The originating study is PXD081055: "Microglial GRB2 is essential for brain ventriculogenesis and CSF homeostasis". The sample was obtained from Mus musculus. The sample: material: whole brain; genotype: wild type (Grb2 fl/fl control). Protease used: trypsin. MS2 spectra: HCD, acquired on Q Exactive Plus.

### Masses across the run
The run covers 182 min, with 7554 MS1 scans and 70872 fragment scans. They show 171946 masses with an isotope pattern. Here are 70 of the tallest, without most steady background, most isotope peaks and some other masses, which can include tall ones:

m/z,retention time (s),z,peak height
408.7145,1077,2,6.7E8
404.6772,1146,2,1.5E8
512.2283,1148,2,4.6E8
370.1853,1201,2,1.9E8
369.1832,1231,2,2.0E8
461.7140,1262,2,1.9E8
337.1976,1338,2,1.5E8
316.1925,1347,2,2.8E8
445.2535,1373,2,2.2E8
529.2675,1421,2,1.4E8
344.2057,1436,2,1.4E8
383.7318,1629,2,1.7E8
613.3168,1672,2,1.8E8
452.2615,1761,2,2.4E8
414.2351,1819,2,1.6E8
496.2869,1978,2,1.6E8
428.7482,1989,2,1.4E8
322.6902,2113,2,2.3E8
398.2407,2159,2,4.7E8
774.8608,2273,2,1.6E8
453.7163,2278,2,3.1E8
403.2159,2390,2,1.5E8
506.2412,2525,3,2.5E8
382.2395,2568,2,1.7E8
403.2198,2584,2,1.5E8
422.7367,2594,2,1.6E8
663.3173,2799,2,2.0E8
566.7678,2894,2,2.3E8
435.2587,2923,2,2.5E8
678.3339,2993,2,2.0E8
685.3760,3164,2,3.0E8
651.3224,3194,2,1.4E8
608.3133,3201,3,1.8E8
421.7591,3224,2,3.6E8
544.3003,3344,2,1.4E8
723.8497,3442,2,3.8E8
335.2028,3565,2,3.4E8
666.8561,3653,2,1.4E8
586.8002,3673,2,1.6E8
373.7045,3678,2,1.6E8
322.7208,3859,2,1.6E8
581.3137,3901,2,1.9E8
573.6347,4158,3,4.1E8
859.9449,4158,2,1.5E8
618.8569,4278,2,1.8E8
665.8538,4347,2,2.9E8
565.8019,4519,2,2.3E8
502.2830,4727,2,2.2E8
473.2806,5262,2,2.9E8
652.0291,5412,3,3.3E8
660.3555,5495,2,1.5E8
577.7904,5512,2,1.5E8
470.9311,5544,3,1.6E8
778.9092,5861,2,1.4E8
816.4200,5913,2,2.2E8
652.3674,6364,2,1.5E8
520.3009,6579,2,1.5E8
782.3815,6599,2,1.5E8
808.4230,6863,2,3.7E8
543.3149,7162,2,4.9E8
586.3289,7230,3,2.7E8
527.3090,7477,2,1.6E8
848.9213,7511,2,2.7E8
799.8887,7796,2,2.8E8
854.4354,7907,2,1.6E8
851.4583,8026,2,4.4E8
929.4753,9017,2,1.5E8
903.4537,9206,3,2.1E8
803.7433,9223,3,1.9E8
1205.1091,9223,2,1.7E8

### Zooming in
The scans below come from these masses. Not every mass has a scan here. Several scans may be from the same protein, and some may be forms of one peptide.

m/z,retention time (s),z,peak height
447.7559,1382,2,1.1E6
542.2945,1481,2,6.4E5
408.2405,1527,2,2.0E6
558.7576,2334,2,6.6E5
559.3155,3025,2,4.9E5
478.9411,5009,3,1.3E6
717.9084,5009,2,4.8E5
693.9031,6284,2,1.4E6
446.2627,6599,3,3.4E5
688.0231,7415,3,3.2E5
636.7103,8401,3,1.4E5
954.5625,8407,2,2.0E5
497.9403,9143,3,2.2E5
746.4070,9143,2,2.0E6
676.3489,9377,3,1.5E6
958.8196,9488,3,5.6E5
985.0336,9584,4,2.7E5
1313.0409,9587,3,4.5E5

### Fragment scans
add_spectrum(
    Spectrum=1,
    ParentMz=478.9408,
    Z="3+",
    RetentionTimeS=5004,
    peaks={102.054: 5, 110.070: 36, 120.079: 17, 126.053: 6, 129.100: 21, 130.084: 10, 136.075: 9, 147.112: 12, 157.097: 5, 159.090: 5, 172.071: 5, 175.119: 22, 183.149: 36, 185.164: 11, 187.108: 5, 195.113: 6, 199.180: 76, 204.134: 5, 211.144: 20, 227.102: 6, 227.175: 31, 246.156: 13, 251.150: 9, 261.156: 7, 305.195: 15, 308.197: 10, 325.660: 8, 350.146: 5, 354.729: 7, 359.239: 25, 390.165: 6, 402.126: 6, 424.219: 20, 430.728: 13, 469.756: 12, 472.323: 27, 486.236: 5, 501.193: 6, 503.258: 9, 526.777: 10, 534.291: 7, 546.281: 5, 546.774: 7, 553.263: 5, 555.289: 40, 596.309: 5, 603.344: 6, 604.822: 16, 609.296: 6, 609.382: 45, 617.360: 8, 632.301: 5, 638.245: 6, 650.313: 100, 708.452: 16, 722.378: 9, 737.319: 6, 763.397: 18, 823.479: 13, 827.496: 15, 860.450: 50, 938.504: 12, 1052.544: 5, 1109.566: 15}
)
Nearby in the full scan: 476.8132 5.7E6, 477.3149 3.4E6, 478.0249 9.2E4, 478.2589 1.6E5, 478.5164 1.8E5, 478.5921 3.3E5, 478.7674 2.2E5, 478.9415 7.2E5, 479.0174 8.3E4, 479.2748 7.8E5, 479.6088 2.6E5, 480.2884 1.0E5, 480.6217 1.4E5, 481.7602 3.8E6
Best hit: LLVGNDDVHIIAR
Confidence: 0.99
Fragment annotation: imm H (110.070) | internal VG-CO (129.100) | internal VG (157.097) | internal GN (172.071) | y1 (175.119) | a2 (199.180) | b2 (227.175) | y2 (246.156) | internal HI (251.150) | y5++ (305.195) | y6++ (354.729) | y3 (359.239) | internal GNDD (402.126) | y8++ (469.756) | y4 (472.323) | y9++ (526.777) | y10-H2O++ (546.281) | y10-NH3++ (546.774) | y10++ (555.289) | y11-NH3++ (596.309) | y11++ (604.822) | y5 (609.382) | y6 (708.452) | y7 (823.479) | y8 (938.504) | y9 (1052.544) | y10 (1109.566)

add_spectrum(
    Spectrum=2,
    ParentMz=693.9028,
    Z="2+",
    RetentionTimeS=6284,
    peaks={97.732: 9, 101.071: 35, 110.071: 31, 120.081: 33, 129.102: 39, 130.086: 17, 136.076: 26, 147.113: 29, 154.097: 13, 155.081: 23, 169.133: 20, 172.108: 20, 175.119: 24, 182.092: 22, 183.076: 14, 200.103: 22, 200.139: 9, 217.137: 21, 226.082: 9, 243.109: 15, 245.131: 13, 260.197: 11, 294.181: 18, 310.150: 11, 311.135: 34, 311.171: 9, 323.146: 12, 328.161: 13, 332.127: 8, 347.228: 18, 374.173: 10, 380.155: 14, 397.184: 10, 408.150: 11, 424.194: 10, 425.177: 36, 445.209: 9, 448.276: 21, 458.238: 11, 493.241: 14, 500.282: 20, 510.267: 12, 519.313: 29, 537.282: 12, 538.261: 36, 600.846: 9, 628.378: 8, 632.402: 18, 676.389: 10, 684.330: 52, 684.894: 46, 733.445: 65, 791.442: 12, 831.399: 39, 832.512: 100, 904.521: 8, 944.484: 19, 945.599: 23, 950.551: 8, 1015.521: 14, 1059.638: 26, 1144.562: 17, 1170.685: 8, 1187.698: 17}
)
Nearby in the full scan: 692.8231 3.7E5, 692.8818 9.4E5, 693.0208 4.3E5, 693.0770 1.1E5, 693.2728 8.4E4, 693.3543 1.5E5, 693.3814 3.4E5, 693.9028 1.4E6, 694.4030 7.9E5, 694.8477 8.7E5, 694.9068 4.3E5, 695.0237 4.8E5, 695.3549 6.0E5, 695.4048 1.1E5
Best hit: QAQNIVTLATSIK
Confidence: 0.99
Fragment annotation: a1 (101.071) | y1-H2O (129.102) | y1-NH3 (130.086) | y1 (147.113) | a2 (172.108) | b2-H2O (182.092) | b2-NH3 (183.076) | b2 (200.103) | internal QN (243.109) | y2 (260.197) | b3-H2O (310.150) | b3-NH3 (311.135) | b3 (328.161) | y3 (347.228) | b4-H2O (424.194) | b4-NH3 (425.177) | y4 (448.276) | y5 (519.313) | b5-H2O (537.282) | b5-NH3 (538.261) | y6 (632.402) | parent-H2O++ (684.894) | y7 (733.445) | y8 (832.512) | y9 (945.599) | y10 (1059.638) | y11 (1187.698)
Probable second peptide in the scan: LMEALFPEGPER, charge 2, m/z 694.85; its peaks: y1 (175.119) | b2 (245.131) | b3 (374.173) | b4 (445.209) | y4 (458.238) | y6 (684.330) | y7 (831.399) | y8 (944.484) | y9 (1015.521) | y10 (1144.562)

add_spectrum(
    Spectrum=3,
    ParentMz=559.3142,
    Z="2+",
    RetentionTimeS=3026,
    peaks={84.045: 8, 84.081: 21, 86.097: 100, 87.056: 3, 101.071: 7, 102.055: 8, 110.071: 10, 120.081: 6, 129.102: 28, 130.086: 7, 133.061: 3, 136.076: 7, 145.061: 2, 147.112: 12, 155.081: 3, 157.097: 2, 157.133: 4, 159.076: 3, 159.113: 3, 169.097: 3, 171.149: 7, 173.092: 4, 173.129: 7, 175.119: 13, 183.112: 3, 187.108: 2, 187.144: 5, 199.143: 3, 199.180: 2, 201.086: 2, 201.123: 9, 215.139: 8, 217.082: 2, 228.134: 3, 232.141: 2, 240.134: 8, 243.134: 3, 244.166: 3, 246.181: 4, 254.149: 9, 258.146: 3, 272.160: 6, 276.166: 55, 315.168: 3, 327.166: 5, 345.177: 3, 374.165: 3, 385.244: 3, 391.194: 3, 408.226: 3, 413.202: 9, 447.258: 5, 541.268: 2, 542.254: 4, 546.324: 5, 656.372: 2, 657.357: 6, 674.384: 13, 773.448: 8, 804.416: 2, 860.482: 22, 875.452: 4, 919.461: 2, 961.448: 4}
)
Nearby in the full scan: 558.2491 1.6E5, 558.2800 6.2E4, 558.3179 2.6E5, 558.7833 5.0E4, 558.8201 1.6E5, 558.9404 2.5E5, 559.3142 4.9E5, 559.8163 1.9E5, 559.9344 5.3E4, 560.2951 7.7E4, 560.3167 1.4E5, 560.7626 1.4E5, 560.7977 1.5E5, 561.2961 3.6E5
Best hit: GSISVQVNSVK
Confidence: 0.99
Fragment annotation: imm Q-NH3 (84.045) | imm K-NH3 (84.081) | imm L/I (86.097) | imm N (87.056) | imm Q (101.071) | y1-H2O (129.102) | y1-NH3 (130.086) | b2 (145.061) | y1 (147.112) | b3-H2O (240.134) | y2 (246.181) | b3 (258.146) | internal SVQ (315.168) | b4-H2O (327.166) | b4 (345.177) | y4 (447.258) | y5 (546.324) | y6-H2O (656.372) | y6-NH3 (657.357) | y6 (674.384) | y7 (773.448) | y8 (860.482)

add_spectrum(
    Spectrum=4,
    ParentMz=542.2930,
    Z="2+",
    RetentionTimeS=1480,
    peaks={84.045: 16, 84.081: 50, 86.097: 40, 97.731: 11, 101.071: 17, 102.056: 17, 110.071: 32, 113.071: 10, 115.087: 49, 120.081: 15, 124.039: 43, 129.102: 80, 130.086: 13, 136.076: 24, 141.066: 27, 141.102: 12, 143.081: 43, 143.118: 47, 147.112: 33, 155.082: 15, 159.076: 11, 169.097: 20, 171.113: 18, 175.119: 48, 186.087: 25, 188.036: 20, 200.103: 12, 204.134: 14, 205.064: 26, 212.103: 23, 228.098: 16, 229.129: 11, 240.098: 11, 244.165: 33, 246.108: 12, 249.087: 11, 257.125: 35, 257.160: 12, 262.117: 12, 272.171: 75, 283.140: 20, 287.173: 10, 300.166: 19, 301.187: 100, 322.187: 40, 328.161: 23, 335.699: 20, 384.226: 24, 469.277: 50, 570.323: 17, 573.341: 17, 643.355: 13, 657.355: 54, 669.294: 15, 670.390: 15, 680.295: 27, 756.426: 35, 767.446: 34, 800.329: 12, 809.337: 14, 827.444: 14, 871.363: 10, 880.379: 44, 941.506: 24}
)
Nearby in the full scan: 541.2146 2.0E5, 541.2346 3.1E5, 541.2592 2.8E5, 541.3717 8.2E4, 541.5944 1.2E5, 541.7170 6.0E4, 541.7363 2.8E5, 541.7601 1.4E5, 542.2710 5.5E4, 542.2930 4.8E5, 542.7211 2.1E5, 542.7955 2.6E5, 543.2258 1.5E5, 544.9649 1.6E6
Best hit: AAGGAVSTPAPGK
Confidence: 0.99
Fragment annotation: imm K-NH3 (84.081) | a2 (115.087) | y1-H2O (129.102) | y1-NH3 (130.086) | b2 (143.081) | y1 (147.112) | internal AGG (186.087) | b3 (200.103) | y2 (204.134) | a4 (229.129) | b4 (257.125) | a5 (300.166) | y3 (301.187) | b5 (328.161) | y5 (469.277) | y6 (570.323) | y7 (657.355) | y8 (756.426) | y11 (941.506)

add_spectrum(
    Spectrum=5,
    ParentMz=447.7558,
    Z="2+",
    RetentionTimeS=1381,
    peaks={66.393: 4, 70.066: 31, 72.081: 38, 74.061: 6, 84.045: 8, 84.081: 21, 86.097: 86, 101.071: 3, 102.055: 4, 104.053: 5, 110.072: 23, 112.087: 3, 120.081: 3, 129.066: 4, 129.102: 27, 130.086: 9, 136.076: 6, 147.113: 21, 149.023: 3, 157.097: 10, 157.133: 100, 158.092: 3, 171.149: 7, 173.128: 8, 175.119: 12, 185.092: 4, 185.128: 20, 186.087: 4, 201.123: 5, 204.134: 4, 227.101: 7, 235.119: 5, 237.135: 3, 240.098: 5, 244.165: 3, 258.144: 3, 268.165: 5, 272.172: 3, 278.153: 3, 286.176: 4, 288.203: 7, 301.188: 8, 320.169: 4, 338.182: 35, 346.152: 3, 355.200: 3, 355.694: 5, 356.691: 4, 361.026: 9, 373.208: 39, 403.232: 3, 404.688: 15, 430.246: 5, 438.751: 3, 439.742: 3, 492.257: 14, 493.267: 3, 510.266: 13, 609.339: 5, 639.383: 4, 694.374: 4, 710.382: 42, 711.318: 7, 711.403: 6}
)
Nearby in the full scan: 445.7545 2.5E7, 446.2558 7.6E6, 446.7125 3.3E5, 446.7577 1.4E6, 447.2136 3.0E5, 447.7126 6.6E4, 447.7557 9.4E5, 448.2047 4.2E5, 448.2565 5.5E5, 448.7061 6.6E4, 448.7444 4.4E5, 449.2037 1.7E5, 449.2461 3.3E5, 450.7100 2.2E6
Best hit: AITVHPEK
Confidence: 0.99
Fragment annotation: imm P (70.066) | imm V (72.081) | imm T (74.061) | imm E-H2O (84.045) | imm K-NH3 (84.081) | imm L/I (86.097) | imm E (102.055) | imm H (110.072) | y1-H2O (129.102) | y1-NH3 (130.086) | y1 (147.113) | a2 (157.133) | internal TV-CO (173.128) | b2 (185.128) | internal TV (201.123) | internal PE (227.101) | internal HP (235.119) | internal VH (237.135) | y2-H2O (258.144) | b3-H2O (268.165) | b3 (286.176) | internal TVH-H2O (320.169) | internal TVH (338.182) | y3-H2O (355.200) | y6++ (355.694) | y3 (373.208) | y7-H2O++ (403.232) | parent-H2O++ (438.751) | y4-H2O (492.257) | y4 (510.266) | y5 (609.339) | y6 (710.382)

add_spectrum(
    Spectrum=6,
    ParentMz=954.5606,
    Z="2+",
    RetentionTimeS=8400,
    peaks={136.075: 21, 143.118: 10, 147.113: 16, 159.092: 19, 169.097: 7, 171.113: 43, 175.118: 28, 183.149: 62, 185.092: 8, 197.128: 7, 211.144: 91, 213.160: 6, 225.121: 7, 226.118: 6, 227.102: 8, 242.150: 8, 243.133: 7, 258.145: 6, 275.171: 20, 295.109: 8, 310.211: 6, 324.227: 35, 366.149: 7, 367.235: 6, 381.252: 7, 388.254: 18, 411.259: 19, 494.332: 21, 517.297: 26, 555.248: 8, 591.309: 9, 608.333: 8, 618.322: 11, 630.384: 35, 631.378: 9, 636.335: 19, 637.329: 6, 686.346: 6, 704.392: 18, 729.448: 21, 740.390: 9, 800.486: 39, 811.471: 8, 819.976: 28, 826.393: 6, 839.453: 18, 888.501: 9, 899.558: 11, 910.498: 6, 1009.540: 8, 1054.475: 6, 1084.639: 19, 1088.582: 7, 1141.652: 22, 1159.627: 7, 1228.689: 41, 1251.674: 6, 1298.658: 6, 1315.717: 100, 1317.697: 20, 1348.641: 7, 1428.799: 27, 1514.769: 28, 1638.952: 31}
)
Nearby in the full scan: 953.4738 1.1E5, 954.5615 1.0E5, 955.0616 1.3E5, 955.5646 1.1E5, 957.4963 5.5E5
Best hit: VAVPLLSSGGQVAVLELQK
Confidence: 0.99
Fragment annotation: a2 (143.118) | y1 (147.113) | b2 (171.113) | internal PL-CO (183.149) | internal VP (197.128) | internal PL (211.144) | internal VL (213.160) | internal LE-H2O (225.121) | internal LQ (242.150) | internal LE (243.133) | y2-NH3 (258.145) | y2 (275.171) | internal VPL (310.211) | internal PLL (324.227) | b4 (367.235) | internal AVPL (381.252) | y3 (388.254) | internal PLLS (411.259) | y4 (517.297) | y5 (630.384) | y6 (729.448) | y7 (800.486) | y16-NH3++ (811.471) | y16++ (819.976) | y8 (899.558) | y10 (1084.639) | y11 (1141.652) | y12 (1228.689) | y13 (1315.717) | y14 (1428.799) | y16 (1638.952)

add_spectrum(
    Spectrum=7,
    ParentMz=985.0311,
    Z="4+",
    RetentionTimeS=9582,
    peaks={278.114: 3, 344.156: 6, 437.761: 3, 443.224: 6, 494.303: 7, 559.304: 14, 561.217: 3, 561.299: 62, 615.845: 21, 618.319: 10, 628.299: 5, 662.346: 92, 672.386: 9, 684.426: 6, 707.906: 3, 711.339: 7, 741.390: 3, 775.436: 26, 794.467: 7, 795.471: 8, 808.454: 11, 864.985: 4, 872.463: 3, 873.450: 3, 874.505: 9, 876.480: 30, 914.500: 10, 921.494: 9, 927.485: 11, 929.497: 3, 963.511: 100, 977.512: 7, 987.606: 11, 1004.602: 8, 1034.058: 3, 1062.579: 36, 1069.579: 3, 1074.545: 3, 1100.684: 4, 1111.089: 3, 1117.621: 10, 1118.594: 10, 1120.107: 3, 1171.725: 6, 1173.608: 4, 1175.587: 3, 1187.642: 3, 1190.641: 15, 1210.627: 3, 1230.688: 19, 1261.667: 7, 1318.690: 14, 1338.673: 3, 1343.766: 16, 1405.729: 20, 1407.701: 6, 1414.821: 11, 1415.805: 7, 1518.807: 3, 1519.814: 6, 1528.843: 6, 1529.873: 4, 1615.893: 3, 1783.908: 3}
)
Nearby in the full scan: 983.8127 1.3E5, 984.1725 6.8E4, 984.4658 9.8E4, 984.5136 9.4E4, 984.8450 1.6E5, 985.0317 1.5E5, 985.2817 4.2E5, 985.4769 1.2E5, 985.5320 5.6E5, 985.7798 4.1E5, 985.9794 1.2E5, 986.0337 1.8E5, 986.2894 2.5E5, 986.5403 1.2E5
Best hit: NEPVDRPPVLLIANSQNILATYLSGAQVSTITPTSTR
Confidence: 0.99
Fragment annotation: internal SGAQ (344.156) | internal SQNI (443.224) | b10++ (559.304) | y5 (561.299) | b11++ (615.845) | y6 (662.346) | b12++ (672.386) | b13++ (707.906) | b6 (711.339) | y7 (775.436) | b15++ (808.454) | b16++ (872.463) | y8 (876.480) | y18++ (927.485) | b17++ (929.497) | y9 (963.511) | b18-NH3++ (977.512) | b19-NH3++ (1034.058) | y10 (1062.579) | b20-NH3++ (1069.579) | b21-NH3++ (1120.107) | y11-NH3 (1173.608) | y11 (1190.641) | b11 (1230.688) | y12 (1261.667) | y13 (1318.690) | b12 (1343.766) | y14 (1405.729) | b13 (1414.821) | y15 (1518.807) | b14 (1528.843) | b15 (1615.893)

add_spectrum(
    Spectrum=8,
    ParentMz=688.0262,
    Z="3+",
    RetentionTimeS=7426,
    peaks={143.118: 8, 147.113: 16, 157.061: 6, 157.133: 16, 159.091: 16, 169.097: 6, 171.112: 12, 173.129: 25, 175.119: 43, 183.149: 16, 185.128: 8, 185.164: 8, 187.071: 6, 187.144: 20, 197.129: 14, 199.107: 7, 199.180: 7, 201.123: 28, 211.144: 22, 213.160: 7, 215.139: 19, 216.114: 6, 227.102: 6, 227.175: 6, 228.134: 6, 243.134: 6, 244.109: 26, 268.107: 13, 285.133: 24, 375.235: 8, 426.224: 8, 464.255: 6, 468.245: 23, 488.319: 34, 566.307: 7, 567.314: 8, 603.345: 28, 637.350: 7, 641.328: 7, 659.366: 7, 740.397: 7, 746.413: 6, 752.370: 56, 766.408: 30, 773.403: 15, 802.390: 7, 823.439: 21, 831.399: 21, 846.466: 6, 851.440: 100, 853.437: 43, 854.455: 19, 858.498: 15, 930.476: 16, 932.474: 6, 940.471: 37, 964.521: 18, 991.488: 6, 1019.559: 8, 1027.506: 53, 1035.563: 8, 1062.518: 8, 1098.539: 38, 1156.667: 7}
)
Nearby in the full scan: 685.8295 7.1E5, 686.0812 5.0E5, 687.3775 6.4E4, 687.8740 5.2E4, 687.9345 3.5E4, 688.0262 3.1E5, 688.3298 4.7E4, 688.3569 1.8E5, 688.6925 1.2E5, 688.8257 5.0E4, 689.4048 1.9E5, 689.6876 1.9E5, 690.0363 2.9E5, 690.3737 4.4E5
Best hit: FHPLAADVLASSSYDLTVR
Confidence: 0.99
Fragment annotation: internal LA-CO (157.133) | internal TV-CO (173.129) | y1 (175.119) | internal PL-CO (183.149) | internal LA (185.128) | internal VL-CO (185.164) | internal AD (187.071) | internal LT-CO (187.144) | internal LT-H2O (197.129) | internal TV (201.123) | internal PL (211.144) | internal VL (213.160) | internal LT (215.139) | b2 (285.133) | y3 (375.235) | b8++ (426.224) | internal PLAAD (468.245) | y4 (488.319) | b5 (566.307) | internal PLAADV (567.314) | y5 (603.345) | b6 (637.350) | b7 (752.370) | y6 (766.408) | a8 (823.439) | b8 (851.440) | y7 (853.437) | y8 (940.471) | b9 (964.521) | y9 (1027.506) | b10 (1035.563) | y10 (1098.539)

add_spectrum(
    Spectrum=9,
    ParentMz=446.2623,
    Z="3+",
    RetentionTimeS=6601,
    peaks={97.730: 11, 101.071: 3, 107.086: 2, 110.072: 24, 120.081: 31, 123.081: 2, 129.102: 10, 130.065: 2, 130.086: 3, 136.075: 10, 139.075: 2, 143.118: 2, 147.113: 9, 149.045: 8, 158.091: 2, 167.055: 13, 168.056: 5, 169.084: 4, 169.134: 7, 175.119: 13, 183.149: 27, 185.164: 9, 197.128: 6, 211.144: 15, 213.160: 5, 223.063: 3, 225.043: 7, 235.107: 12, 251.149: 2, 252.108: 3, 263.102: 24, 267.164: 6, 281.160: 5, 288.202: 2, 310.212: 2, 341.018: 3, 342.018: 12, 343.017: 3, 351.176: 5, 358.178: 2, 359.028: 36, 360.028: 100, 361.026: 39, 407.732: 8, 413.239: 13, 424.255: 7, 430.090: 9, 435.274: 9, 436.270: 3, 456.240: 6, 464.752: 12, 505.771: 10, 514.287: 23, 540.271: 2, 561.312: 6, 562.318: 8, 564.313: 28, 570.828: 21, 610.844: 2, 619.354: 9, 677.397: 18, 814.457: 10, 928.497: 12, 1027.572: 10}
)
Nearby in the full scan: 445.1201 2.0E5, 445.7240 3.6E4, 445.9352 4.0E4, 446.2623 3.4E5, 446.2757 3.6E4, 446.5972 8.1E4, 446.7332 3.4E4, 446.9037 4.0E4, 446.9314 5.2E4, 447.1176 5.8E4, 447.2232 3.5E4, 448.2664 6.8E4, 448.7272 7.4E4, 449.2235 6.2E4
Best hit: VPIVNHLEFLR
Confidence: 0.99
Fragment annotation: imm H (110.072) | imm F (120.081) | y1-NH3 (158.091) | a2 (169.134) | y1 (175.119) | b2 (197.128) | y2 (288.202) | b3 (310.212) | internal VNH (351.176) | y6++ (407.732) | y10+++ (413.239) | internal PIVN (424.255) | y3 (435.274) | y7-NH3++ (456.240) | y7++ (464.752) | y8-NH3++ (505.771) | y8++ (514.287) | internal PIVNH (561.312) | y9-NH3++ (562.318) | y4 (564.313) | y9++ (570.828) | y10-NH3++ (610.844) | y10++ (619.354) | y5 (677.397) | y6 (814.457) | y7 (928.497) | y8 (1027.572)

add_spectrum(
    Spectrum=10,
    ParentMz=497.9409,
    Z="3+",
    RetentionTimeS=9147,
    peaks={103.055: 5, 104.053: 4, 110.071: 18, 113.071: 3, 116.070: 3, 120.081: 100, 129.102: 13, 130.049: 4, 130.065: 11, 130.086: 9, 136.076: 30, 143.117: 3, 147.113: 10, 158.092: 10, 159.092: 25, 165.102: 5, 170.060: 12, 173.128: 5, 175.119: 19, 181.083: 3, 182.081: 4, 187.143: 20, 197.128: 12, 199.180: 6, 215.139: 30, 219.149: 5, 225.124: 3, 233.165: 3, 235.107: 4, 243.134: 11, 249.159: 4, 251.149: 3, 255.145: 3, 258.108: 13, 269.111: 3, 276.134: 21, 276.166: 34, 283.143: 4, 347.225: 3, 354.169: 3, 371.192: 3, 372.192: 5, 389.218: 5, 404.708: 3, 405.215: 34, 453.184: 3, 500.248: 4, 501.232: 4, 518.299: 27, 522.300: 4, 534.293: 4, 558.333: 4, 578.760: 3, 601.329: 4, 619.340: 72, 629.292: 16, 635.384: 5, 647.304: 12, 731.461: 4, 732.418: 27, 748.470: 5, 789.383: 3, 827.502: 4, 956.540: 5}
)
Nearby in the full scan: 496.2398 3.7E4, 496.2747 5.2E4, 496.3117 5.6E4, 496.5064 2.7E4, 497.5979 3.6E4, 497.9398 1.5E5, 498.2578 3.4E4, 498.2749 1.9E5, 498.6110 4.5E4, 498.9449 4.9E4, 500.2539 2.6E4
Best hit: ELFQELLTLETR
Confidence: 0.99
Fragment annotation: imm F (120.081) | y1-NH3 (158.092) | y1 (175.119) | a2 (215.139) | b2-H2O (225.124) | b2 (243.134) | internal QE (258.108) | internal FQ (276.134) | y2 (276.166) | internal QEL (371.192) | b3-H2O (372.192) | internal LFQ (389.218) | b4-H2O (500.248) | b4-NH3 (501.232) | y5-H2O (601.329) | y5 (619.340) | b5-H2O (629.292) | b5 (647.304) | y6 (732.418) | y7-H2O (827.502) | y8-H2O (956.540)

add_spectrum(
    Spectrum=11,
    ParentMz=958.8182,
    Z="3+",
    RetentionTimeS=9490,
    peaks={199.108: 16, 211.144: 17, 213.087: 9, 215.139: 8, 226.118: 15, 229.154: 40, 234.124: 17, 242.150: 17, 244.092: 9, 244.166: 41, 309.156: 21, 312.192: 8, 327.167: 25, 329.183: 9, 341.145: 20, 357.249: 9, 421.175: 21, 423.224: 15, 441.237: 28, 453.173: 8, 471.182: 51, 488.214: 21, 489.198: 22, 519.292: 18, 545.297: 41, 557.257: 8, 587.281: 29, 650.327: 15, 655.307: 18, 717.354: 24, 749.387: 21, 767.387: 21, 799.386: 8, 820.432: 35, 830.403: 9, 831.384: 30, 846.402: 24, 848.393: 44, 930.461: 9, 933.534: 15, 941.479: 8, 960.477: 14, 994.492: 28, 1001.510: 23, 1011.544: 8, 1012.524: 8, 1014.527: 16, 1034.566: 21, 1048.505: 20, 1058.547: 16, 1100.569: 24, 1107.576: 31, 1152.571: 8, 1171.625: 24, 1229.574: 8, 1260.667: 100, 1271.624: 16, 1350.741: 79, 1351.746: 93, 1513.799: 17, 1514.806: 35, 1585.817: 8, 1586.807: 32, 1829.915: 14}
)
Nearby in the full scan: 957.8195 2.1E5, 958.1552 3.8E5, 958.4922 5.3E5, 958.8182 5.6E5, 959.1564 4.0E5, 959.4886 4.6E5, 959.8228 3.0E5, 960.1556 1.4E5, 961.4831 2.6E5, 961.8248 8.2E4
Best hit: NFPDQFVPITEPTQPETIAVMSWVK
Confidence: 0.90
Fragment annotation: y2-NH3 (229.154) | a2 (234.124) | internal PTQ-H2O (309.156) | internal PIT (312.192) | internal PTQ (327.167) | internal PDQ (341.145) | internal PITE (441.237) | internal FPDQ (488.214) | y4 (519.292) | internal PDQFV (587.281) | y5 (650.327) | y6 (749.387) | y7 (820.432) | b7 (848.393) | y8 (933.534) | y9 (1034.566) | b9 (1058.547) | y11 (1260.667) | y14 (1586.807)

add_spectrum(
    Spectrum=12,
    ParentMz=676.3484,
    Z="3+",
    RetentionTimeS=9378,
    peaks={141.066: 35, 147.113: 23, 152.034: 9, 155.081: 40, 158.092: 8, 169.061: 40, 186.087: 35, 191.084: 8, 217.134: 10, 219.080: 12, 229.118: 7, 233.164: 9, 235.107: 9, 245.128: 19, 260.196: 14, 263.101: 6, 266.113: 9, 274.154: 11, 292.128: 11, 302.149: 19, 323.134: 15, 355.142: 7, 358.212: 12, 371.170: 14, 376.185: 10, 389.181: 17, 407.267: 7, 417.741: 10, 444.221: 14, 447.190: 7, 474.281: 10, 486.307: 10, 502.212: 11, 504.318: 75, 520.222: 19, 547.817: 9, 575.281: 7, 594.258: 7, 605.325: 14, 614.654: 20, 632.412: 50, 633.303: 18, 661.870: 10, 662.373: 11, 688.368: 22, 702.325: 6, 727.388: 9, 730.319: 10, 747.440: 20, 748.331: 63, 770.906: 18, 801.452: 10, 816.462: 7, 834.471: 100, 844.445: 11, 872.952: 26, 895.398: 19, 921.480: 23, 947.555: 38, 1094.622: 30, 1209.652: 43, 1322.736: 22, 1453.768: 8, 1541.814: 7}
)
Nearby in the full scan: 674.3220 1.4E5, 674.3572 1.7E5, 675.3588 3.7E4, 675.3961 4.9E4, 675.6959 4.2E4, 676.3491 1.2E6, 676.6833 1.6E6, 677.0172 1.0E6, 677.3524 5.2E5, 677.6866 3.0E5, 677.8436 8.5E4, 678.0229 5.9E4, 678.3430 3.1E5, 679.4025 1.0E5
Best hit: ANPGFSMLDFLSDKPFIK
Confidence: 0.99
Fragment annotation: y1 (147.113) | internal PG (155.081) | a2 (158.092) | b2-NH3 (169.061) | b2 (186.087) | internal SM-CO (191.084) | internal PF-CO (217.134) | internal SM (219.080) | internal LD (229.118) | internal FS (235.107) | internal PF (245.128) | y2 (260.196) | internal DF (263.101) | b3-NH3 (266.113) | internal GFS (292.128) | internal PGF (302.149) | b4-NH3 (323.134) | internal PFI (358.212) | internal LDF (376.185) | internal PGFS (389.181) | y3 (407.267) | y7++ (417.741) | internal SMLD (447.190) | y8++ (474.281) | y4-H2O (486.307) | y4 (504.318) | internal PGFSM (520.222) | y9++ (547.817) | y10++ (605.325) | y16+++ (614.654) | y5 (632.412) | internal PGFSML (633.303) | y11++ (661.870) | y11++ 13C (662.373) | y12++ (727.388) | y6 (747.440) | y13++ (770.906) | y7-H2O (816.462) | y7 (834.471) | y14++ (844.445) | y15++ (872.952) | y16++ (921.480) | y8 (947.555) | y9 (1094.622) | y10 (1209.652) | y11 (1322.736) | y12 (1453.768)

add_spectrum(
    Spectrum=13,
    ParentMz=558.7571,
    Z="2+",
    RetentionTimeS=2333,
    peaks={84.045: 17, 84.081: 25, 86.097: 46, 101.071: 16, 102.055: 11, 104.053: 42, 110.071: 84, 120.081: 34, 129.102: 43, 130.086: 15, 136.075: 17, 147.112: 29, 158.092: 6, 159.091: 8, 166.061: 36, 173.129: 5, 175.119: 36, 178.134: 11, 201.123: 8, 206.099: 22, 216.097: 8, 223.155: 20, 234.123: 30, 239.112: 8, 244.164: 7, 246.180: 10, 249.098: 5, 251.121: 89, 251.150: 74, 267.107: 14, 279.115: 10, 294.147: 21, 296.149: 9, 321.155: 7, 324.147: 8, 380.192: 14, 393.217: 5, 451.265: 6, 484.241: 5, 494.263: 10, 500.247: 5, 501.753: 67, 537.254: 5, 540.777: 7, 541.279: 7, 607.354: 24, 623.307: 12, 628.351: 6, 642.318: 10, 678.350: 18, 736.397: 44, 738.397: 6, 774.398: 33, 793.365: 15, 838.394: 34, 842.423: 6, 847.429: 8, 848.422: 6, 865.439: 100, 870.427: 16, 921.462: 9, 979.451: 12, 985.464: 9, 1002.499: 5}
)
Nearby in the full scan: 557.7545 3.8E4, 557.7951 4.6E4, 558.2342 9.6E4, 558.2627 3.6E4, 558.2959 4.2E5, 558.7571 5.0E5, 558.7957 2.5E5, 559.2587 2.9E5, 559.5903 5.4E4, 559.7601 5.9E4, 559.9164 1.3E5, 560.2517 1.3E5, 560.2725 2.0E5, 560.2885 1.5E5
Best hit: MFSQETVM[Oxidation]K
Confidence: 0.99
Fragment annotation: imm E-H2O (84.045) | imm K-NH3 (84.081) | imm Q (101.071) | imm E (102.055) | imm M (104.053) | imm F (120.081) | y1-H2O (129.102) | y1-NH3 (130.086) | y1 (147.112) | a2 (251.121) | b2 (279.115) | y2 (294.147) | y3 (393.217) | y4 (494.263) | y5 (623.307) | y7-CH4SO (774.398) | y7 (838.394) | y8-CH4SO (921.462) | y8 (985.464)

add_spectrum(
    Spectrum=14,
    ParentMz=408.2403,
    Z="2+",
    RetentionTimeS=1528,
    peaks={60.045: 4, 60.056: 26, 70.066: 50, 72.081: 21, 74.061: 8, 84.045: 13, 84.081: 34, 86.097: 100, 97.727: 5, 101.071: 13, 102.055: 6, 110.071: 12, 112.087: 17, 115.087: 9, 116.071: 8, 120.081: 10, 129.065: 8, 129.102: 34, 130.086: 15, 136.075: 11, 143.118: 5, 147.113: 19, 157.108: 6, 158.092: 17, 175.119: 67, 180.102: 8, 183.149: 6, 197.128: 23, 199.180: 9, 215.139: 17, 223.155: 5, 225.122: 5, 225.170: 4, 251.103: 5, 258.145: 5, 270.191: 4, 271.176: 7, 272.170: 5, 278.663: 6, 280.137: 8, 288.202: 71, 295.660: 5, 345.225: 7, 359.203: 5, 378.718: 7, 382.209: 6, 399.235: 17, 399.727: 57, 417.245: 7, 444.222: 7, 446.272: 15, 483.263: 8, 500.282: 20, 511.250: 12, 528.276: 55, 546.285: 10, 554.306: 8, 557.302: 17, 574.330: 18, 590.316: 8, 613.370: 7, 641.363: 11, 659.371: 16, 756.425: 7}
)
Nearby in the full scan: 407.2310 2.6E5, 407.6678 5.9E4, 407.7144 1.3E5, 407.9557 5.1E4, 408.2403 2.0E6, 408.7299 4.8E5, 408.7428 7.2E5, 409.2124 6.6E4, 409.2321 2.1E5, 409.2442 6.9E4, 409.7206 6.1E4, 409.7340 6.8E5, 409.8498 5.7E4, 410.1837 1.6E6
Best hit: QLTGAGLR
Confidence: 0.90
Fragment annotation: imm T (74.061) | imm Q-NH3 (84.045) | imm L/I (86.097) | a1 (101.071) | imm R-NH3 (112.087) | internal GA (129.065) | y1-H2O (157.108) | y1-NH3 (158.092) | y1 (175.119) | internal LT-H2O (197.128) | internal LT (215.139) | b2-NH3 (225.122) | y2-H2O (270.191) | y2-NH3 (271.176) | y6-H2O++ (278.663) | y2 (288.202) | y3 (345.225) | b4-H2O (382.209) | parent-H2O++ (399.235) | parent-NH3++ (399.727) | a6 (500.282) | b6-NH3 (511.250) | b6 (528.276) | y6-NH3 (557.302) | y6 (574.330) | a7 (613.370) | b7 (641.363)

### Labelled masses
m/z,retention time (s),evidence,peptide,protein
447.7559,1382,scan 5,AITVHPEK,Lrp1
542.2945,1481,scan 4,AAGGAVSTPAPGK,Nolc1
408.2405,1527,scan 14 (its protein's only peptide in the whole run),QLTGAGLR,Gpr45 (rests on one peptide)
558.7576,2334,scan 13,MFSQETVM[Oxidation]K,Apmap
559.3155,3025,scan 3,GSISVQVNSVK,Nolc1
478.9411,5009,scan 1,LLVGNDDVHIIAR,Huwe1
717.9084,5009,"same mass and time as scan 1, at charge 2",LLVGNDDVHIIAR,Huwe1
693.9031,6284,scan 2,QAQNIVTLATSIK,Clybl
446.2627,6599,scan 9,VPIVNHLEFLR,Huwe1
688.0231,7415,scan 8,FHPLAADVLASSSYDLTVR,Coro7
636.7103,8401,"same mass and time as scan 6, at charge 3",VAVPLLSSGGQVAVLELQK,Coro7
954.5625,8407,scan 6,VAVPLLSSGGQVAVLELQK,Coro7
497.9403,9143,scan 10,ELFQELLTLETR,Diras1
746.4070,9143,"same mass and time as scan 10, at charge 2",ELFQELLTLETR,Diras1
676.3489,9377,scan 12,ANPGFSMLDFLSDKPFIK,Apmap
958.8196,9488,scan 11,NFPDQFVPITEPTQPETIAVMSWVK,Cpd
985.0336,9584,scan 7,NEPVDRPPVLLIANSQNILATYLSGAQVSTITPTSTR,Lrp1
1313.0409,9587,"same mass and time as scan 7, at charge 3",NEPVDRPPVLLIANSQNILATYLSGAQVSTITPTSTR,Lrp1

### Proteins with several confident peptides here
- Scans 1 and 9: 2 peptides of E3 ubiquitin-protein ligase HUWE1 (Huwe1, Q7TMY8). These scans cover residues 2606-2618 and 2672-2682 of its 4377 residues.
- Scans 3 and 4: 2 peptides of Nucleolar and coiled-body phosphoprotein 1 (Nolc1, E9Q5C9). These scans cover residues 497-509 and 688-698 of its 702 residues.
- Scans 5 and 7: 2 peptides of Prolow-density lipoprotein receptor-related protein 1 (Lrp1, Q91ZX7). These scans cover residues 193-229 and 2013-2020 of its 4545 residues.
- Scans 6 and 8: 2 peptides of Coronin-7 (Coro7, Q9D2V7). These scans cover residues 508-526 and 599-617 of its 922 residues.
- Scans 12 and 13: 2 peptides of Adipocyte plasma membrane-associated protein (Apmap, Q9D7N9). These scans cover residues 324-341 and 347-355 of its 415 residues.